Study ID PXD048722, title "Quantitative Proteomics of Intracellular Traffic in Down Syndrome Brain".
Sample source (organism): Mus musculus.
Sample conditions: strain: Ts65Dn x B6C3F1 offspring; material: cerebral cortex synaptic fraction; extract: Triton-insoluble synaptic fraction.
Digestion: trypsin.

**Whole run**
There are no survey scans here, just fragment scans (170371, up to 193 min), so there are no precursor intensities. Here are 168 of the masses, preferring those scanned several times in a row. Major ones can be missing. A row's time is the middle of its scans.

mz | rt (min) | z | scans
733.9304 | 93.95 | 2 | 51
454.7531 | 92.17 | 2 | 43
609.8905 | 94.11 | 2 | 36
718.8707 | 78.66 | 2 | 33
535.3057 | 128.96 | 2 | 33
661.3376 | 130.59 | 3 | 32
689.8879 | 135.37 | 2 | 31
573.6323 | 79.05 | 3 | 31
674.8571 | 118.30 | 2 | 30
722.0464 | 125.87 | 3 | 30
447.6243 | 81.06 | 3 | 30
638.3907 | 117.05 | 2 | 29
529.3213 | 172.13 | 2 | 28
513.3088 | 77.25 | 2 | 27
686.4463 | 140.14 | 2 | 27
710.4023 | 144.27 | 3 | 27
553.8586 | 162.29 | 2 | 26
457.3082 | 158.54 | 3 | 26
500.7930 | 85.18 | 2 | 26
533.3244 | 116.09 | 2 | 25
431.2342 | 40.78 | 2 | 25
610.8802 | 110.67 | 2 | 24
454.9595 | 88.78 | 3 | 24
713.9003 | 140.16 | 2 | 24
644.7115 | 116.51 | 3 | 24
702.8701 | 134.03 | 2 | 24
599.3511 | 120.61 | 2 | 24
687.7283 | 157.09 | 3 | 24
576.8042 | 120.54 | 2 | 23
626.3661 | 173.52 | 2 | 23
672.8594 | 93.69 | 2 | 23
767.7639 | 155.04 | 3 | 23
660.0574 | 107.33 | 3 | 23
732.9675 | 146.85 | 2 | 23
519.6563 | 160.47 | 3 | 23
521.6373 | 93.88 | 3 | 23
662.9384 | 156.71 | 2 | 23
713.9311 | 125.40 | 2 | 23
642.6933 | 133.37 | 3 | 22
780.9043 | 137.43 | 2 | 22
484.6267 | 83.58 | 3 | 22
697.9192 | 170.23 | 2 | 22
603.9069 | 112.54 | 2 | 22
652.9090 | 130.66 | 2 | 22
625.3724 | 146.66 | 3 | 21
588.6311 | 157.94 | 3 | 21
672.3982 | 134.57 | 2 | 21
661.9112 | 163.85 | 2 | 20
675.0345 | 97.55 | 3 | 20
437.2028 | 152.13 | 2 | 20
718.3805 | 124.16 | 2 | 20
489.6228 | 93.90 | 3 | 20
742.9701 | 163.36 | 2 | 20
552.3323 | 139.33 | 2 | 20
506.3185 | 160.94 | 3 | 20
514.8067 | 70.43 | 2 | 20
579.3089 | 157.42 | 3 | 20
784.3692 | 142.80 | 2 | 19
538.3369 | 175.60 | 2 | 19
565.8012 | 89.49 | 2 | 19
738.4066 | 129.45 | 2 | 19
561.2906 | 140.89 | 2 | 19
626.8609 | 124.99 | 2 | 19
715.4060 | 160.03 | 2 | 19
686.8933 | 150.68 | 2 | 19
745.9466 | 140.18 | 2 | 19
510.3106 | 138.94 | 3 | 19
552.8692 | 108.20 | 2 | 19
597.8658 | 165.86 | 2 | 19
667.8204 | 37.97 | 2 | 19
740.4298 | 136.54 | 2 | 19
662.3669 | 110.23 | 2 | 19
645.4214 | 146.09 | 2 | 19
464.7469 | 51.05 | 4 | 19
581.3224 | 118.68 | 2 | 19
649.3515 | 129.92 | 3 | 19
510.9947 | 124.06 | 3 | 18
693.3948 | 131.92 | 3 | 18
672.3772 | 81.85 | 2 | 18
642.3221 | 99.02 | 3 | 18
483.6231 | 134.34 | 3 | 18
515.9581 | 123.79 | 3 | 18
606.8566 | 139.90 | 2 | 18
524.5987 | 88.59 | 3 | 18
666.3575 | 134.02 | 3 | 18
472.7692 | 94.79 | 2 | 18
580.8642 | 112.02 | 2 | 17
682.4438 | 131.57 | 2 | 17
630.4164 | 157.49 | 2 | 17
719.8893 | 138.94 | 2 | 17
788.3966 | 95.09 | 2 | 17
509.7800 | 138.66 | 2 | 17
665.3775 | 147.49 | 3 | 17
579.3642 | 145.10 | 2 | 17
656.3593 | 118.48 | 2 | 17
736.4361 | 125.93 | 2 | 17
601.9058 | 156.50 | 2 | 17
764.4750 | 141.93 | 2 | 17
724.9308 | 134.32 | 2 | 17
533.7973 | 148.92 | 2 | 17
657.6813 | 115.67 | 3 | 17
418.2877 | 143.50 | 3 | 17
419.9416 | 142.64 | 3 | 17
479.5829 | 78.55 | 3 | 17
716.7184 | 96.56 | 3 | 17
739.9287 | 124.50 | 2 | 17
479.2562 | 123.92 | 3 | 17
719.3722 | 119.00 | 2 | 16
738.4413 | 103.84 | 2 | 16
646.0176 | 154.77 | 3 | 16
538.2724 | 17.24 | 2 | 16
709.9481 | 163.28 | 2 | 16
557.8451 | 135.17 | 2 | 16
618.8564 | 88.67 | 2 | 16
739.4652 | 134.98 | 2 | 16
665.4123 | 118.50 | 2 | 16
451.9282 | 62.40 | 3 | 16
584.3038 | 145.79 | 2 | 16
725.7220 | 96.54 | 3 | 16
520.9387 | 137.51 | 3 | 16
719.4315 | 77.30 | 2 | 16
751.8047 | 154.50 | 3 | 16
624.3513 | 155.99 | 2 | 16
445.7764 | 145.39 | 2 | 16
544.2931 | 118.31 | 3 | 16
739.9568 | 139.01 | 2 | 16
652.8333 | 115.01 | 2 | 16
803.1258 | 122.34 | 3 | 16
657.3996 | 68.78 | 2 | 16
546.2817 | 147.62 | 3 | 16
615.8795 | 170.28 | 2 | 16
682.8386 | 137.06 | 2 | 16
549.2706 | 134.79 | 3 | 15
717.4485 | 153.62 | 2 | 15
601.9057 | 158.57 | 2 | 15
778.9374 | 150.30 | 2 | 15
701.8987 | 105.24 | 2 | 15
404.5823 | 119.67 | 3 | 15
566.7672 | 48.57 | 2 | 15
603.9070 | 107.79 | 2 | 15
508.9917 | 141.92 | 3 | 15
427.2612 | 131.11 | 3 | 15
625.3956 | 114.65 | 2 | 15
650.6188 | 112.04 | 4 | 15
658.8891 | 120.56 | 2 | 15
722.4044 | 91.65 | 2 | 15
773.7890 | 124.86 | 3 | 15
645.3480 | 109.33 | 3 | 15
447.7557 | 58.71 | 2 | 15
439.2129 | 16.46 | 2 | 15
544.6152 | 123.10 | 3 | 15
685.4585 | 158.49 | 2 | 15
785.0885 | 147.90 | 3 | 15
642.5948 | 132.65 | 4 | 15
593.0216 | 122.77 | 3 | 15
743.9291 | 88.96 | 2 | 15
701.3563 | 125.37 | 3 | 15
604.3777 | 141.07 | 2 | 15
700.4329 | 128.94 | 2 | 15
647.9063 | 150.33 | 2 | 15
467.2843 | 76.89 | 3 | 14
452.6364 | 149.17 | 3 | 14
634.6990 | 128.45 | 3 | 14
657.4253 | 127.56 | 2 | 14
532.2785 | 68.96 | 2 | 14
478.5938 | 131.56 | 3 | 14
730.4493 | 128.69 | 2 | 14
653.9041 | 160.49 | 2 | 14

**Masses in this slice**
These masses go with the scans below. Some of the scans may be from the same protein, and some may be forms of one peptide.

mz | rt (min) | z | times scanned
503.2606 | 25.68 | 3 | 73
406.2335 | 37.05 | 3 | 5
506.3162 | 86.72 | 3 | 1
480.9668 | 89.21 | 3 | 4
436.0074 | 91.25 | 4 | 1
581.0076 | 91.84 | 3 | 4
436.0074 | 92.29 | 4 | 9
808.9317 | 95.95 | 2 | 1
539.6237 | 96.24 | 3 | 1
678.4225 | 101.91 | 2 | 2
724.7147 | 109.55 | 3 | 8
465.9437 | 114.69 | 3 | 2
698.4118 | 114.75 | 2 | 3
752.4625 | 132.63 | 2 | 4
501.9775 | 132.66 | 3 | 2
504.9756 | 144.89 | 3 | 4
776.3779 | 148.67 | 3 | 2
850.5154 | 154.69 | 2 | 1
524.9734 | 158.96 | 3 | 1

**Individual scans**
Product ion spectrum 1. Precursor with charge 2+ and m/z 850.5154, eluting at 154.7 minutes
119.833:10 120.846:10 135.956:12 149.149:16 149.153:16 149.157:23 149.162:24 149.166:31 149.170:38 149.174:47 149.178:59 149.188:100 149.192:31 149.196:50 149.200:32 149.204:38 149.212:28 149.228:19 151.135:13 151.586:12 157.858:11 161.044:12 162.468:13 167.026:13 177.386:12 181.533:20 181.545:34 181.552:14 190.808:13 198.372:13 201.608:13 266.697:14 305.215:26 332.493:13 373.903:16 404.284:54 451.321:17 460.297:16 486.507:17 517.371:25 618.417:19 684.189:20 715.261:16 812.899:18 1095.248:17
Best hit: (tmtpro)-VITAFNEGLK(tmtpro) [0.90]
Marked peaks: 305.215 [whole tag], 404.284 [b_1], 451.321 [y_1], 517.371 [b_2], 618.417 [b_3]

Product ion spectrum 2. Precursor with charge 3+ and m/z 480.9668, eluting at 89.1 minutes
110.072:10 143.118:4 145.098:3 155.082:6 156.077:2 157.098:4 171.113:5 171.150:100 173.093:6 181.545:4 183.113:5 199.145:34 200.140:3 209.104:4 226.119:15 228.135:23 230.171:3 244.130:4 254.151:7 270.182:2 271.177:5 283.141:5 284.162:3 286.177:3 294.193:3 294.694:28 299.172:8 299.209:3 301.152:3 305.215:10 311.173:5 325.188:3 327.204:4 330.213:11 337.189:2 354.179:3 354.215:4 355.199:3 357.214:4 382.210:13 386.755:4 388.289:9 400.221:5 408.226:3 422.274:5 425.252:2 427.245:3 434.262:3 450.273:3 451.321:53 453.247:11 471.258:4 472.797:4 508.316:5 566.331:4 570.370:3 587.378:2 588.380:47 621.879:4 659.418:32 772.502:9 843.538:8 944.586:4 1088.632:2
Best hit: VVAGVATALAHK(tmtpro) [0.99]
Marked peaks: 110.072 [imm. H], 143.118 [int. VA-CO], 145.098 [int. AT-CO], 155.082 [int. AT-H2O], 157.098 [int. GV], 171.113 [int. VA], 171.150 [a_2], 173.093 [int. AT], 199.145 [b_2], 209.104 [int. AH], 226.119 [int. ATA-H2O], 228.135 [int. VAG], 244.130 [int. ATA], 270.182 [b_3], 286.177 [y_2-NH3 2+], 294.694 [y_2 2+], 299.172 [int. AGVA], 299.209 [a_4], 305.215 [whole tag], 327.204 [b_4], 330.213 [y_3 2+], 357.214 [int. ATAL], 386.755 [y_4 2+], 422.274 [y_5 2+], 451.321 [y_1], 472.797 [y_6 2+], 508.316 [y_7 2+], 570.370 [y_2-H2O], 588.380 [y_2], 621.879 [y_10 2+], 659.418 [y_3], 772.502 [y_4], 843.538 [y_5], 944.586 [y_6]

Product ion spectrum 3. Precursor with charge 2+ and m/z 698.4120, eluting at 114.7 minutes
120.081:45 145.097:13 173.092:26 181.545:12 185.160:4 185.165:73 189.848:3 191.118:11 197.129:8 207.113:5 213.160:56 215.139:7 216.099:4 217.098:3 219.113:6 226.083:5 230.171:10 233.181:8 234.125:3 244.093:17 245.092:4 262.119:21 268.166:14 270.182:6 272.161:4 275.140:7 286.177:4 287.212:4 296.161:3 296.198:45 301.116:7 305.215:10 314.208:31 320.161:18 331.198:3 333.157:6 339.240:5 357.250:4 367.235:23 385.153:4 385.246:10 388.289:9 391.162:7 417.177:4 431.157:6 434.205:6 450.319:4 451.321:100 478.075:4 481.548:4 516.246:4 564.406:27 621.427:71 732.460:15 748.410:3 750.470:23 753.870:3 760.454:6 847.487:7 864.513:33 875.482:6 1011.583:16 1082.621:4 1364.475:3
Compared with scan 1, the neutral mass is about 304.21 Da lighter. Shared peaks include scan 1's y_1. Shifted by that mass: scan 1's b_2 to 213.160, b_3 to 314.208.
Best hit: VITAFNEGLK(tmtpro) [0.99]
Marked peaks: 120.081 [imm. F], 145.097 [int. TA-CO], 173.092 [int. TA], 185.165 [a_2], 191.118 [int. AF-CO], 197.129 [int. IT-H2O], 213.160 [b_2], 215.139 [int. IT], 216.099 [int. NE-CO], 219.113 [int. AF], 226.083 [int. NE-H2O], 234.125 [int. FN-CO], 244.093 [int. NE], 262.119 [int. FN], 268.166 [int. ITA-H2O], 286.177 [int. ITA], 296.198 [b_3-H2O], 301.116 [int. NEG], 305.215 [whole tag], 314.208 [b_3], 320.161 [int. TAF], 333.157 [int. AFN], 357.250 [a_4], 367.235 [b_4-H2O], 385.246 [b_4], 391.162 [int. FNE], 434.205 [int. TAFN], 451.321 [y_1], 564.406 [y_2], 621.427 [y_3], 732.460 [y_4-H2O], 750.470 [y_4], 847.487 [y_5-NH3], 864.513 [y_5], 1011.583 [y_6], 1082.621 [y_7]

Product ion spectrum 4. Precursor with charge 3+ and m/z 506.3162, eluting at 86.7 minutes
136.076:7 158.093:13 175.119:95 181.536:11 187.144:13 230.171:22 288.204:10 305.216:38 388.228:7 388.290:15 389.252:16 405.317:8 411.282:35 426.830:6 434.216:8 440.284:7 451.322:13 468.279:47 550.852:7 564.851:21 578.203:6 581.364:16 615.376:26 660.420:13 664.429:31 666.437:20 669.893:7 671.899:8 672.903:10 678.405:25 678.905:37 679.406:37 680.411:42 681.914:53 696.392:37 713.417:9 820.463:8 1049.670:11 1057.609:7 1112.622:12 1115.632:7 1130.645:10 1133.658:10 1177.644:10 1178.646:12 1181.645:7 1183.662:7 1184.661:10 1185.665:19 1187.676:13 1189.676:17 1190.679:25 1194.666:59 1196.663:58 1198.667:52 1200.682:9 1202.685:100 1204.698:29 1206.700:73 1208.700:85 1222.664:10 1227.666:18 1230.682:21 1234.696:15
Best hit: (tmtpro)-YIDK(tmtpro)TIR [0.99]
Marked peaks: 136.076 [imm. Y], 158.093 [y_1-NH3], 175.119 [y_1], 288.204 [y_2], 305.216 [whole tag], 389.252 [y_3], 411.282 [y_4 2+], 440.284 [a_1], 468.279 [b_1], 564.851 [b_4 2+], 581.364 [b_2], 615.376 [b_5 2+], 696.392 [b_3], 1049.670 [y_6]

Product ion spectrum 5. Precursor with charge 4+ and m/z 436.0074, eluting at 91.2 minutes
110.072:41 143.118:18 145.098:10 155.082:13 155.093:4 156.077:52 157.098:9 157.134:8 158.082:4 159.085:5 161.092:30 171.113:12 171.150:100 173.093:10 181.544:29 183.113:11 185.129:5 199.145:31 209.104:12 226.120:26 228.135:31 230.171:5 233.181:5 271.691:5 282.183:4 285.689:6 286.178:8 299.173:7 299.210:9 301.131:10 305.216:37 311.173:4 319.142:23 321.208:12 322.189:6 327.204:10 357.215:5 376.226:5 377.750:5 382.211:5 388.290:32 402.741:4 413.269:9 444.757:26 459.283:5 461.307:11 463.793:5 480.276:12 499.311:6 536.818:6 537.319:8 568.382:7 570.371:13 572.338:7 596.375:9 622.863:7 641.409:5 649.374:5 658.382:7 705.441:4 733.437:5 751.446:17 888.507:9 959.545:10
Compared with scan 2, this peptide measures about 300.12 Da heavier. Shared peaks include that scan's b_2 and b_4. Shifted by that mass, divided by the ion's charge: scan 2's y_1 to 751.446 (y_3 here), y_2 to 888.507 (y_4 here), y_2 2+ to 444.757 (y_4 2+ here), y_3 to 959.545 (y_5 here), y_3 2+ to 480.276 (y_5 2+ here).
Best hit: VVAGVATALAHK(tmtpro)YH [0.99]
Marked peaks: 110.072 [imm. H], 143.118 [int. VA-CO], 145.098 [int. AT-CO], 155.082 [int. AT-H2O], 156.077 [y_1], 157.098 [int. GV], 157.134 [int. AL-CO], 171.113 [int. VA], 171.150 [a_2], 173.093 [int. AT], 185.129 [int. AL], 199.145 [b_2], 209.104 [int. AH], 228.135 [int. VAG], 286.178 [int. TAL], 299.173 [int. AGVA], 299.210 [a_4], 301.131 [y_2-H2O], 305.216 [whole tag], 319.142 [y_2], 322.189 [int. LAH], 327.204 [b_4], 357.215 [int. ATAL], 376.226 [y_3 2+], 444.757 [y_4 2+], 480.276 [y_5 2+], 536.818 [y_6 2+], 568.382 [int. K(tmtpro)Y-CO], 570.371 [int. HK(tmtpro)], 572.338 [y_7 2+], 596.375 [int. K(tmtpro)Y], 622.863 [y_8 2+], 641.409 [int. AHK(tmtpro)], 649.374 [y_9-H2O 2+], 658.382 [y_9 2+], 733.437 [y_3-H2O], 751.446 [y_3], 888.507 [y_4], 959.545 [y_5]

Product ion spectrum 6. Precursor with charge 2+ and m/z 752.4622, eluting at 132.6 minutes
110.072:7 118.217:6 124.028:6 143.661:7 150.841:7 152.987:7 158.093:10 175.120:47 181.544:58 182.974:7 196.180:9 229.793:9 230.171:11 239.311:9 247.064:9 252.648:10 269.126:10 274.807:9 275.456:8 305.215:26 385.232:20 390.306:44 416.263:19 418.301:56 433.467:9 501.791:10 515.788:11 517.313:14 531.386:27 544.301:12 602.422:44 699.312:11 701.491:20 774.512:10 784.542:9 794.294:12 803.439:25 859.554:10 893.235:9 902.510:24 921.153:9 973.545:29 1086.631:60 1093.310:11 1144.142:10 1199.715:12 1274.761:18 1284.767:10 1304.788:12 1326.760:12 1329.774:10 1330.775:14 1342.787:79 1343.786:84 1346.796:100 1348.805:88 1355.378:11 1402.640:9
Best hit: (tmtpro)-ILAVGTQTGALR [0.99]
Marked peaks: 158.093 [y_1-NH3], 175.120 [y_1], 305.215 [whole tag], 390.306 [a_1], 416.263 [y_4], 418.301 [b_1], 517.313 [y_5], 531.386 [b_2], 602.422 [b_3], 701.491 [b_4], 803.439 [y_8], 859.554 [b_6], 902.510 [y_9], 973.545 [y_10], 1086.631 [y_11]

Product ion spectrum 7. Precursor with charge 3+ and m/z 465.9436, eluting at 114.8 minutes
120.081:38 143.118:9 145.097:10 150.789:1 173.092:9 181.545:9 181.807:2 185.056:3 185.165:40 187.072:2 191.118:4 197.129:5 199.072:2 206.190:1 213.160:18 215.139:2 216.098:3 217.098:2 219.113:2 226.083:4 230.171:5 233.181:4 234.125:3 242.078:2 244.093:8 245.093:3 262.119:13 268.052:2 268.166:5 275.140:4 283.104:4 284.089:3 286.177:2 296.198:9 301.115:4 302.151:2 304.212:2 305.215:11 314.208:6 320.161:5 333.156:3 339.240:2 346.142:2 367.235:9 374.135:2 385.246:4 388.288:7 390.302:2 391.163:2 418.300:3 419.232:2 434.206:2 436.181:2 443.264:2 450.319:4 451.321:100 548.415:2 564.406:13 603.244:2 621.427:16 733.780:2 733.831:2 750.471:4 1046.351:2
Same neutral mass as scan 3, at another charge and at about the same time. Recurring here: that scan's b_2, b_3, b_4, y_1, y_2, y_3 and y_4.
Best hit: VITAFNEGLK(tmtpro) [0.99]
Marked peaks: 120.081 [imm. F], 145.097 [int. TA-CO], 173.092 [int. TA], 185.165 [a_2], 187.072 [int. EG], 191.118 [int. AF-CO], 197.129 [int. IT-H2O], 213.160 [b_2], 215.139 [int. IT], 216.098 [int. NE-CO], 219.113 [int. AF], 226.083 [int. NE-H2O], 234.125 [int. FN-CO], 244.093 [int. NE], 262.119 [int. FN], 268.166 [int. ITA-H2O], 283.104 [int. NEG-H2O], 286.177 [int. ITA], 296.198 [b_3-H2O], 301.115 [int. NEG], 302.151 [int. TAF-H2O], 305.215 [whole tag], 314.208 [b_3], 320.161 [int. TAF], 333.156 [int. AFN], 367.235 [b_4-H2O], 385.246 [b_4], 391.163 [int. FNE], 434.206 [int. TAFN], 451.321 [y_1], 564.406 [y_2], 621.427 [y_3], 750.471 [y_4]

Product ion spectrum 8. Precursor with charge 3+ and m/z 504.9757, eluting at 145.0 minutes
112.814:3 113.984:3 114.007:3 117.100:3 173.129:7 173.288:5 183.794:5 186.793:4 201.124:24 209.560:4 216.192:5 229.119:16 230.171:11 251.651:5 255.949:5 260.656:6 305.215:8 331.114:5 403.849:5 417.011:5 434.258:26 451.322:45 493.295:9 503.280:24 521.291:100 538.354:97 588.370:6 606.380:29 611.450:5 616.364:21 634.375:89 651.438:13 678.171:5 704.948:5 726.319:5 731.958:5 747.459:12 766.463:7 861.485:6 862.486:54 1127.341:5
Best hit: (tmtpro)-ESILDLSK(tmtpro) [0.99]
Marked peaks: 173.129 [int. SI-CO], 201.124 [int. SI], 229.119 [int. LD], 305.215 [whole tag], 434.258 [b_1], 451.322 [y_1], 493.295 [a_2], 503.280 [b_2-H2O], 521.291 [b_2], 538.354 [y_2], 606.380 [a_3], 616.364 [b_3-H2O], 634.375 [b_3], 651.438 [y_3], 747.459 [b_4], 766.463 [y_4], 862.486 [b_5]

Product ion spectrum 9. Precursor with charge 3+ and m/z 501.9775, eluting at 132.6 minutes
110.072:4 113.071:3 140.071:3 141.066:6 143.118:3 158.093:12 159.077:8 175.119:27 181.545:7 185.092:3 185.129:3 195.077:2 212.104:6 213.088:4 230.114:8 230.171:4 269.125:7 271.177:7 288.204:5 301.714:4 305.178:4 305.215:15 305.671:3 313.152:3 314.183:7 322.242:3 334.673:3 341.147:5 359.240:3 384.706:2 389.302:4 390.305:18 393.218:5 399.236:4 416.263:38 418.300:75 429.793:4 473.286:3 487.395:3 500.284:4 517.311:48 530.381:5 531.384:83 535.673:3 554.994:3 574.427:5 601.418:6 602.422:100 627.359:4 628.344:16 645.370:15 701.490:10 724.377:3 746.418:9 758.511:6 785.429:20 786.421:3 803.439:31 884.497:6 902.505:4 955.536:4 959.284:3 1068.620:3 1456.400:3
Same neutral mass as scan 6, at another charge and at about the same time. Recurring here: that scan's b_2, b_3, b_4, y_1, y_4, y_5, y_8 and y_9.
Best hit: (tmtpro)-ILAVGTQTGALR [0.99]
Marked peaks: 141.066 [int. GT-H2O], 158.093 [y_1-NH3], 159.077 [int. GT], 175.119 [y_1], 185.129 [int. LA], 212.104 [int. TQ-H2O], 230.114 [int. TQ], 271.177 [y_2-NH3], 288.204 [y_2], 305.215 [whole tag], 314.183 [y_6-H2O 2+], 359.240 [y_3], 390.305 [a_1], 393.218 [y_8-H2O 2+], 399.236 [y_4-NH3], 416.263 [y_4], 418.300 [b_1], 500.284 [y_5-NH3], 517.311 [y_5], 531.384 [b_2], 574.427 [a_3], 602.422 [b_3], 627.359 [y_6-H2O], 628.344 [y_6-NH3], 645.370 [y_6], 701.490 [b_4], 746.418 [y_7], 758.511 [b_5], 785.429 [y_8-H2O], 803.439 [y_8], 884.497 [y_9-H2O], 902.505 [y_9], 955.536 [y_10-H2O], 1068.620 [y_11-H2O]

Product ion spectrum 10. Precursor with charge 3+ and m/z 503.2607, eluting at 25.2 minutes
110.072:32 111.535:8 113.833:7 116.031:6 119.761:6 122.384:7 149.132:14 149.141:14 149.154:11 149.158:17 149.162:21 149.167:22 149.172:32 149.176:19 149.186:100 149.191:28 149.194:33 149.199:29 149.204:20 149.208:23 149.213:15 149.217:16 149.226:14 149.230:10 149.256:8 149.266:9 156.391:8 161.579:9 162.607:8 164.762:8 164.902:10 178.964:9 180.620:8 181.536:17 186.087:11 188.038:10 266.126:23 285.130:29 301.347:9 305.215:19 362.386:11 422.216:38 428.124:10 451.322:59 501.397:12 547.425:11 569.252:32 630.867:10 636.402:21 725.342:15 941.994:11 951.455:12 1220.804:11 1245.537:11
Best hit: unassigned

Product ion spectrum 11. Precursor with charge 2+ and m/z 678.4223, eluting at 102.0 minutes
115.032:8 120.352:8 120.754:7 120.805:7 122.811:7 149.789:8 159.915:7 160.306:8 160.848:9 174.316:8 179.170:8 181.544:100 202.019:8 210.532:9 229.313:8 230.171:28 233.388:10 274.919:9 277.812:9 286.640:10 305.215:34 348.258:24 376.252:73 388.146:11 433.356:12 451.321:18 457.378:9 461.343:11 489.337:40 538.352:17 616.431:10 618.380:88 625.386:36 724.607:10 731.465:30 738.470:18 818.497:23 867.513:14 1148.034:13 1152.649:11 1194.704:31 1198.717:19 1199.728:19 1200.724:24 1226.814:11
Best hit: (tmtpro)-AIELSSK(tmtpro) [0.95]; or (tmtpro)-ALELSSK(tmtpro) [0.05]
Marked peaks under the best match: 305.215 [whole tag], 348.258 [a_1], 376.252 [b_1], 451.321 [y_1], 461.343 [a_2], 489.337 [b_2], 538.352 [y_2], 618.380 [b_3], 625.386 [y_3], 731.465 [b_4], 738.470 [y_4], 818.497 [b_5], 867.513 [y_5]

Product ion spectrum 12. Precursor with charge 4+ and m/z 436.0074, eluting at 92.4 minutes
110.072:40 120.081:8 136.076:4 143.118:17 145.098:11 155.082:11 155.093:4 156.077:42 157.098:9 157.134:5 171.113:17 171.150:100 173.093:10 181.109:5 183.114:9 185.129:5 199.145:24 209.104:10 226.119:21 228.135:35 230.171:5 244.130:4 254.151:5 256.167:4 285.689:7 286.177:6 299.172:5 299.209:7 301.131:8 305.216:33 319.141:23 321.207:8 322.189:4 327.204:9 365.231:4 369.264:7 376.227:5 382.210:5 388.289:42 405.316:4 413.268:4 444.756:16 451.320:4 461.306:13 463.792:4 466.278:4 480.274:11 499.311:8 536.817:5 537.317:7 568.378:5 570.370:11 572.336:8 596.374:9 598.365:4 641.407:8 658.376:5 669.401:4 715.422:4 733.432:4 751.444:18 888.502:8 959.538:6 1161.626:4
Same precursor as scan 5. Recurring here: that scan's y_3 2+, y_4, y_4 2+, y_5, y_5 2+, y_6 2+, y_7 2+ and y_9 2+.
Best hit: VVAGVATALAHK(tmtpro)YH [0.99]
Marked peaks: 110.072 [imm. H], 136.076 [imm. Y], 143.118 [int. VA-CO], 145.098 [int. AT-CO], 155.082 [int. AT-H2O], 156.077 [y_1], 157.098 [int. GV], 157.134 [int. AL-CO], 171.113 [int. VA], 171.150 [a_2], 173.093 [int. AT], 181.109 [int. AH-CO], 185.129 [int. AL], 199.145 [b_2], 209.104 [int. AH], 226.119 [int. ATA-H2O], 228.135 [int. VAG], 244.130 [int. ATA], 256.167 [int. ALA], 286.177 [int. TAL], 299.172 [int. AGVA], 299.209 [a_4], 301.131 [y_2-H2O], 305.216 [whole tag], 319.141 [y_2], 322.189 [int. LAH], 327.204 [b_4], 376.227 [y_3 2+], 444.756 [y_4 2+], 480.274 [y_5 2+], 536.817 [y_6 2+], 568.378 [int. K(tmtpro)Y-CO], 570.370 [int. HK(tmtpro)], 572.336 [y_7 2+], 596.374 [int. K(tmtpro)Y], 641.407 [int. AHK(tmtpro)], 658.376 [y_9 2+], 669.401 [b_8], 733.432 [y_3-H2O], 751.444 [y_3], 888.502 [y_4], 959.538 [y_5]

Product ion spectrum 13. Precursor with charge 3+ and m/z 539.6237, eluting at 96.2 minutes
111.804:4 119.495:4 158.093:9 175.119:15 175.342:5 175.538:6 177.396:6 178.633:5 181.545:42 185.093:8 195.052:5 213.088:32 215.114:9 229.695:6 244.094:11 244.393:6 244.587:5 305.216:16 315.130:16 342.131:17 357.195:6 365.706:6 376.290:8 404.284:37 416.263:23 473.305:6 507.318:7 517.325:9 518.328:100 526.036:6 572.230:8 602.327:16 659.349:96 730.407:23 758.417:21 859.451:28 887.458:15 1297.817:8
Best hit: (tmtpro)-VNPDEVGGEALGR [0.99]
Marked peaks: 158.093 [y_1-NH3], 175.119 [y_1], 185.093 [int. PD-CO], 213.088 [int. PD], 215.114 [y_2-NH3], 244.094 [int. GGE], 305.216 [whole tag], 315.130 [int. GGEA], 342.131 [int. PDE], 376.290 [a_1], 404.284 [b_1], 416.263 [y_4], 518.328 [b_2], 602.327 [y_6], 659.349 [y_7], 730.407 [b_4], 758.417 [y_8], 859.451 [b_5], 887.458 [y_9]

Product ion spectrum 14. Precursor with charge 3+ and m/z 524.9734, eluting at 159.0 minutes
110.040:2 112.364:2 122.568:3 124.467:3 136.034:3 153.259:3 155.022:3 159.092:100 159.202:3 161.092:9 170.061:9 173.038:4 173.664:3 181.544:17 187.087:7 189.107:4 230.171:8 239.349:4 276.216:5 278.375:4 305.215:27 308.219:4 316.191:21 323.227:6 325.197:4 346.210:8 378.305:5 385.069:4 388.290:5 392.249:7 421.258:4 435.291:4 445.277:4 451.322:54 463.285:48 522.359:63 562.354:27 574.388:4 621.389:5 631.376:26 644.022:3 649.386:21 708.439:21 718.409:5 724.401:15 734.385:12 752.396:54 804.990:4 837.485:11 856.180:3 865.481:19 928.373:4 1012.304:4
Best hit: (tmtpro)-SAVSCLWAK(tmtpro) [0.99]
Marked peaks: 159.092 [imm. W], 305.215 [whole tag], 346.210 [y_3-NH3 2+], 392.249 [b_1], 435.291 [a_2], 445.277 [b_2-H2O], 451.322 [y_1], 463.285 [b_2], 522.359 [y_2], 562.354 [b_3], 621.389 [a_4], 631.376 [b_4-H2O], 649.386 [b_4], 708.439 [y_3], 724.401 [a_5], 734.385 [b_5-H2O], 752.396 [b_5], 837.485 [a_6], 865.481 [b_6]

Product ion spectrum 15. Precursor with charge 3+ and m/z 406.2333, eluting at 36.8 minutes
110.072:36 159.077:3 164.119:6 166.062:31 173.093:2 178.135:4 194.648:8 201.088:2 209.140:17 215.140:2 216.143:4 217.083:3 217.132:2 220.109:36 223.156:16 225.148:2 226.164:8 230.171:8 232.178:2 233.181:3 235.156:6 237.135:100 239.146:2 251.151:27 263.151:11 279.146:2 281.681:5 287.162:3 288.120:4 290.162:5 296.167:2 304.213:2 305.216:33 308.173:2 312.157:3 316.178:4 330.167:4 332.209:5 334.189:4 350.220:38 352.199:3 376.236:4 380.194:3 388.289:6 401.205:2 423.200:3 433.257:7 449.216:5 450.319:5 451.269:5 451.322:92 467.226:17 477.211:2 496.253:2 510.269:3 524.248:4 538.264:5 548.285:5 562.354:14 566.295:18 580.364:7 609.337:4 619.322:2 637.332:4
Best hit: VHLTDAEK(tmtpro) [0.99]
Marked peaks: 110.072 [imm. H], 173.093 [int. AE-CO], 201.088 [int. AE], 209.140 [a_2], 215.140 [int. LT], 217.083 [int. TD], 217.132 [b_4-H2O 2+], 223.156 [int. HL-CO], 226.164 [y_1 2+], 237.135 [b_2], 251.151 [int. HL], 281.681 [y_2-H2O 2+], 288.120 [int. TDA], 305.216 [whole tag], 312.157 [int. LTD-H2O], 330.167 [int. LTD], 332.209 [b_3-H2O], 334.189 [int. HLT-H2O], 350.220 [b_3], 352.199 [int. HLT], 401.205 [int. LTDA], 433.257 [b_4-H2O], 451.269 [b_4], 451.322 [y_1], 467.226 [int. HLTD], 548.285 [b_5-H2O], 562.354 [y_2-H2O], 566.295 [b_5], 580.364 [y_2], 609.337 [a_6], 619.322 [b_6-H2O], 637.332 [b_6]

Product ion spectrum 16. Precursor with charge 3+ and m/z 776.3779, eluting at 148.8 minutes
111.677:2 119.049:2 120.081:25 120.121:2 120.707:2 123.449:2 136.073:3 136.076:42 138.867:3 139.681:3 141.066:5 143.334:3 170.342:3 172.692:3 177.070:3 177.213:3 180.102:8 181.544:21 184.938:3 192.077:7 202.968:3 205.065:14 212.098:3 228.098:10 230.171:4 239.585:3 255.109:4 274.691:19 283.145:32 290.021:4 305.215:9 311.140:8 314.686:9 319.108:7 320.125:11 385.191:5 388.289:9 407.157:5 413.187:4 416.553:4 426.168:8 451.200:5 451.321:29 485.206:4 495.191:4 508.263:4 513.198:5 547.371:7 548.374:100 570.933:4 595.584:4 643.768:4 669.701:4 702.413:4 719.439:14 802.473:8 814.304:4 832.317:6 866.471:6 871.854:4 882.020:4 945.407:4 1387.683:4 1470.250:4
Best hit: YFDSFGDLSSASAIM(ox)GNPK(tmtpro) [0.99]
Marked peaks: 120.081 [imm. F], 136.076 [imm. Y], 177.070 [int. M(ox)G-CO], 205.065 [int. M(ox)G], 274.691 [y_2 2+], 283.145 [a_2], 305.215 [whole tag], 311.140 [b_2], 319.108 [int. M(ox)GN], 320.125 [int. FGD], 407.157 [int. DSFG], 426.168 [b_3], 451.321 [y_1], 485.206 [a_4], 495.191 [b_4-H2O], 513.198 [b_4], 548.374 [y_2], 702.413 [y_4-NH3], 719.439 [y_4], 802.473 [y_5-CH4SO], 814.304 [b_7-H2O], 832.317 [b_7], 866.471 [y_5], 945.407 [b_8]

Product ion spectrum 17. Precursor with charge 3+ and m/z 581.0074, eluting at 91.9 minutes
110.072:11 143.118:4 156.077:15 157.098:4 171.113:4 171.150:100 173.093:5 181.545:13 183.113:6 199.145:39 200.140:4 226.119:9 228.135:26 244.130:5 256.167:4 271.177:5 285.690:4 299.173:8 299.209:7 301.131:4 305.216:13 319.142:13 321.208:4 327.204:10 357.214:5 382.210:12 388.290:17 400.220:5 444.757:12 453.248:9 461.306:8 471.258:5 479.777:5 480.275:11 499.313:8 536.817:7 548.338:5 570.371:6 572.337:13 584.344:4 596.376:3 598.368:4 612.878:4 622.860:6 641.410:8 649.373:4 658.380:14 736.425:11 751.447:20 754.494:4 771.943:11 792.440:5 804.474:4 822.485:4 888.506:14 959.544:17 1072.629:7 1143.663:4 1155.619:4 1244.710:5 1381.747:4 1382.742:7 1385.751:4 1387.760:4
Same neutral mass as scan 5, at another charge. Recurring here: scan 5's y_4, y_4 2+, y_5, y_5 2+, y_6 2+, y_7 2+, y_8 2+ and y_9 2+.
Best hit: VVAGVATALAHK(tmtpro)YH [0.99]
Marked peaks: 110.072 [imm. H], 143.118 [int. VA-CO], 156.077 [y_1], 157.098 [int. GV], 171.113 [int. VA], 171.150 [a_2], 173.093 [int. AT], 199.145 [b_2], 226.119 [int. ATA-H2O], 228.135 [int. VAG], 244.130 [int. ATA], 256.167 [int. ALA], 299.173 [int. AGVA], 299.209 [a_4], 301.131 [y_2-H2O], 305.216 [whole tag], 319.142 [y_2], 327.204 [b_4], 357.214 [int. ATAL], 444.757 [y_4 2+], 480.275 [y_5 2+], 536.817 [y_6 2+], 570.371 [int. HK(tmtpro)], 572.337 [y_7 2+], 596.376 [int. K(tmtpro)Y], 622.860 [y_8 2+], 641.410 [int. AHK(tmtpro)], 649.373 [y_9-H2O 2+], 658.380 [y_9 2+], 736.425 [y_11 2+], 751.447 [y_3], 754.494 [int. LAHK(tmtpro)], 771.943 [y_12 2+], 804.474 [int. AHK(tmtpro)Y], 888.506 [y_4], 959.544 [y_5], 1072.629 [y_6], 1143.663 [y_7], 1244.710 [y_8]

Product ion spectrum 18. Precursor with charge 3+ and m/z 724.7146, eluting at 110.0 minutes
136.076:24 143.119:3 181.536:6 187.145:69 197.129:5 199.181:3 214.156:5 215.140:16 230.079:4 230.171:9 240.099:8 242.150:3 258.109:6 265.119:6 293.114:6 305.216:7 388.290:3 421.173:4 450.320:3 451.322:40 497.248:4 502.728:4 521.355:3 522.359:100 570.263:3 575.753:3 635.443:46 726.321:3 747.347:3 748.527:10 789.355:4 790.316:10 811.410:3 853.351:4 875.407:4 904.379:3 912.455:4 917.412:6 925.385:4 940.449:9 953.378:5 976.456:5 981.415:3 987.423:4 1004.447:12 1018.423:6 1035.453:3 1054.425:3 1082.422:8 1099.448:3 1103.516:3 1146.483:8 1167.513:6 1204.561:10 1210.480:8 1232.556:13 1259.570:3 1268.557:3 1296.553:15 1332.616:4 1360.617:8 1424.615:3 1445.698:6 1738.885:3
Best hit: no peptide assigned

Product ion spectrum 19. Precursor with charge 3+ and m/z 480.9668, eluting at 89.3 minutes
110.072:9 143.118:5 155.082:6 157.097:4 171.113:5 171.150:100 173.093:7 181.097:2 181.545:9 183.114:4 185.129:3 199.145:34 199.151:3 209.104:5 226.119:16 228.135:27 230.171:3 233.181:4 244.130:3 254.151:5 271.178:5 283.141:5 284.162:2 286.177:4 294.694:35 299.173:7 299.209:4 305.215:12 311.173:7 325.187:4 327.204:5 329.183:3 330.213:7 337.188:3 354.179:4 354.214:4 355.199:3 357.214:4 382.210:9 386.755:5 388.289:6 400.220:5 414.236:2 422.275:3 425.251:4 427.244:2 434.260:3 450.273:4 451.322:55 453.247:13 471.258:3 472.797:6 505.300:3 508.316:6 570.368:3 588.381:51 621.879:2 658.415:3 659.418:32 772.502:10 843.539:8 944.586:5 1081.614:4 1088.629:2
The same precursor as scan 2 and at about the same time. Recurring here: that scan's y_4, y_4 2+, y_5, y_5 2+, y_6, y_6 2+, y_7 2+ and y_10 2+.
Best hit: VVAGVATALAHK(tmtpro) [0.99]
Marked peaks: 110.072 [imm. H], 143.118 [int. VA-CO], 155.082 [int. AT-H2O], 157.097 [int. GV], 171.113 [int. VA], 171.150 [a_2], 173.093 [int. AT], 185.129 [int. AL], 199.145 [b_2], 209.104 [int. AH], 226.119 [int. ATA-H2O], 228.135 [int. VAG], 244.130 [int. ATA], 286.177 [y_2-NH3 2+], 294.694 [y_2 2+], 299.173 [int. AGVA], 299.209 [a_4], 305.215 [whole tag], 327.204 [b_4], 329.183 [int. GVAT], 330.213 [y_3 2+], 357.214 [int. ATAL], 386.755 [y_4 2+], 422.275 [y_5 2+], 451.322 [y_1], 472.797 [y_6 2+], 508.316 [y_7 2+], 570.368 [y_2-H2O], 588.381 [y_2], 621.879 [y_10 2+], 659.418 [y_3], 772.502 [y_4], 843.539 [y_5], 944.586 [y_6]

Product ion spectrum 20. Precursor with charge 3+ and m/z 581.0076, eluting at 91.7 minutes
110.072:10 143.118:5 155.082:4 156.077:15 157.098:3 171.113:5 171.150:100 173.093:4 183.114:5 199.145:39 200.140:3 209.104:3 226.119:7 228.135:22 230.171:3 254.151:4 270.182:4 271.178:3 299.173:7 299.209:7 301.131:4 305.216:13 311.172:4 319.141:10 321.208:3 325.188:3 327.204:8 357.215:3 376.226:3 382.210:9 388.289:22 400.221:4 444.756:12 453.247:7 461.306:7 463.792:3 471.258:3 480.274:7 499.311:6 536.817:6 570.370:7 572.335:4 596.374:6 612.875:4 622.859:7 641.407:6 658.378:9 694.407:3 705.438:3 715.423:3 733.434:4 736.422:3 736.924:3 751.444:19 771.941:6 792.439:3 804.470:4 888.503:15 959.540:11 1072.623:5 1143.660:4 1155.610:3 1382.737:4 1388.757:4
The same neutral mass as scan 5, at another charge and at about the same time. Shared peaks include that scan's y_4, y_4 2+, y_5, y_5 2+, y_6 2+, y_7 2+, y_8 2+ and y_9 2+.
Best hit: VVAGVATALAHK(tmtpro)YH [0.99]
Marked peaks: 110.072 [imm. H], 143.118 [int. VA-CO], 155.082 [int. AT-H2O], 156.077 [y_1], 157.098 [int. GV], 171.113 [int. VA], 171.150 [a_2], 173.093 [int. AT], 199.145 [b_2], 209.104 [int. AH], 228.135 [int. VAG], 270.182 [b_3], 299.173 [int. AGVA], 299.209 [a_4], 301.131 [y_2-H2O], 305.216 [whole tag], 319.141 [y_2], 327.204 [b_4], 357.215 [int. ATAL], 376.226 [y_3 2+], 444.756 [y_4 2+], 480.274 [y_5 2+], 536.817 [y_6 2+], 570.370 [int. HK(tmtpro)], 572.335 [y_7 2+], 596.374 [int. K(tmtpro)Y], 622.859 [y_8 2+], 641.407 [int. AHK(tmtpro)], 658.378 [y_9 2+], 733.434 [y_3-H2O], 736.422 [y_11 2+], 736.924 [y_11 2+ isotope], 751.444 [y_3], 771.941 [y_12 2+], 804.470 [int. AHK(tmtpro)Y], 888.503 [y_4], 959.540 [y_5], 1072.623 [y_6], 1143.660 [y_7]

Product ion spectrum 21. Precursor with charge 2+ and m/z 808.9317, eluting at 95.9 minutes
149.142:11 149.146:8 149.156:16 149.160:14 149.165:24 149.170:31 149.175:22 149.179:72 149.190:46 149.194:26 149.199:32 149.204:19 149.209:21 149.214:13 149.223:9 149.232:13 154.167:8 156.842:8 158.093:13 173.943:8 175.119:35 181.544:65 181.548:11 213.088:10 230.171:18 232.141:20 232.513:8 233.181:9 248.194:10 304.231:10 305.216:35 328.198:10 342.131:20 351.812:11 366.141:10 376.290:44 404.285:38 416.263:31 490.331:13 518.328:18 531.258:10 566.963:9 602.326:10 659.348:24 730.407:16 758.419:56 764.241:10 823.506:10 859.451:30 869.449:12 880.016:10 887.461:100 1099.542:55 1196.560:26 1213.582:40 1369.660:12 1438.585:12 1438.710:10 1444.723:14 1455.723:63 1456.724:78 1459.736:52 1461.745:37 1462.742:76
The same neutral mass as scan 13, in a different charge state and at about the same time. Recurring here: scan 13's b_4, b_5, y_1, y_4, y_6, y_7, y_8 and y_9.
Best hit: (tmtpro)-VNPDEVGGEALGR [0.99]
Marked peaks: 158.093 [y_1-NH3], 175.119 [y_1], 232.141 [y_2], 305.216 [whole tag], 328.198 [y_3-NH3], 342.131 [int. PDE], 376.290 [a_1], 404.285 [b_1], 416.263 [y_4], 490.331 [a_2], 518.328 [b_2], 602.326 [y_6], 659.348 [y_7], 730.407 [b_4], 758.419 [y_8], 859.451 [b_5], 869.449 [y_9-H2O], 887.461 [y_9], 1099.542 [y_11], 1196.560 [y_12-NH3], 1213.582 [y_12]

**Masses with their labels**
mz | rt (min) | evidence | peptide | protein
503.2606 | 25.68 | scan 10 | unassigned | -
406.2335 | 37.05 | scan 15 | VHLTDAEK(tmtpro) | Hbb-b2 (or a close relative)
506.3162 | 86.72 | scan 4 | (tmtpro)-YIDK(tmtpro)TIR | Lsm7
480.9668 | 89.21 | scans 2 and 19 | VVAGVATALAHK(tmtpro) | Hbb-b2 (or a close relative)
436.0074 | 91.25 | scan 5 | VVAGVATALAHK(tmtpro)YH | Hbb-b2 (or a close relative)
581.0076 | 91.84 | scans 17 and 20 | VVAGVATALAHK(tmtpro)YH | Hbb-b2 (or a close relative)
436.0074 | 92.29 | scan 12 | VVAGVATALAHK(tmtpro)YH | Hbb-b2 (or a close relative)
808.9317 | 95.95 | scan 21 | (tmtpro)-VNPDEVGGEALGR | Hbb-b2 (or a close relative)
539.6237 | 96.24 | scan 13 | (tmtpro)-VNPDEVGGEALGR | Hbb-b2 (or a close relative)
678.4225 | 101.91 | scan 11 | (tmtpro)-AIELSSK(tmtpro) | Stxbp5
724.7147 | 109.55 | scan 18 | unassigned | -
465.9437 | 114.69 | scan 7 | VITAFNEGLK(tmtpro) | Hbb-b2 (or a close relative)
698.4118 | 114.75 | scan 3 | VITAFNEGLK(tmtpro) | Hbb-b2 (or a close relative)
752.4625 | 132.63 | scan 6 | (tmtpro)-ILAVGTQTGALR | Stxbp5
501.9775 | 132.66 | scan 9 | (tmtpro)-ILAVGTQTGALR | Stxbp5
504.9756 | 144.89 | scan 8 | (tmtpro)-ESILDLSK(tmtpro) | Lsm7
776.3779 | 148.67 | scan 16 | YFDSFGDLSSASAIM(ox)GNPK(tmtpro) | Hbb-b2 (or a close relative)
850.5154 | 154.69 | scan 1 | (tmtpro)-VITAFNEGLK(tmtpro) | Hbb-b2 (or a close relative)
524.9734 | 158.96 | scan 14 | (tmtpro)-SAVSCLWAK(tmtpro) | Hbb-b2 (or a close relative)

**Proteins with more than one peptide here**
- Scans 1, 2, 3, 5, 7, 12, 13, 14, 15, 16, 17, 19, 20 and 21: 7 peptides of Hemoglobin subunit beta-2 (Hbb-b2, P02089). These scans cover residues 2-31, 42-60, 68-77 and 134-147 of its 147 residues. 3 of the peptides could also come from a close relative.
- Scans 4 and 8: 2 peptides of U6 snRNA-associated Sm-like protein LSm7 (Lsm7, Q9CQQ8). These scans cover residues 10-24 of its 103 residues.
- Scans 6, 9 and 11: 2 peptides of Syntaxin-binding protein 5 (Stxbp5, Q8K400). These scans cover residues 72-83 and 187-193 of its 1152 residues.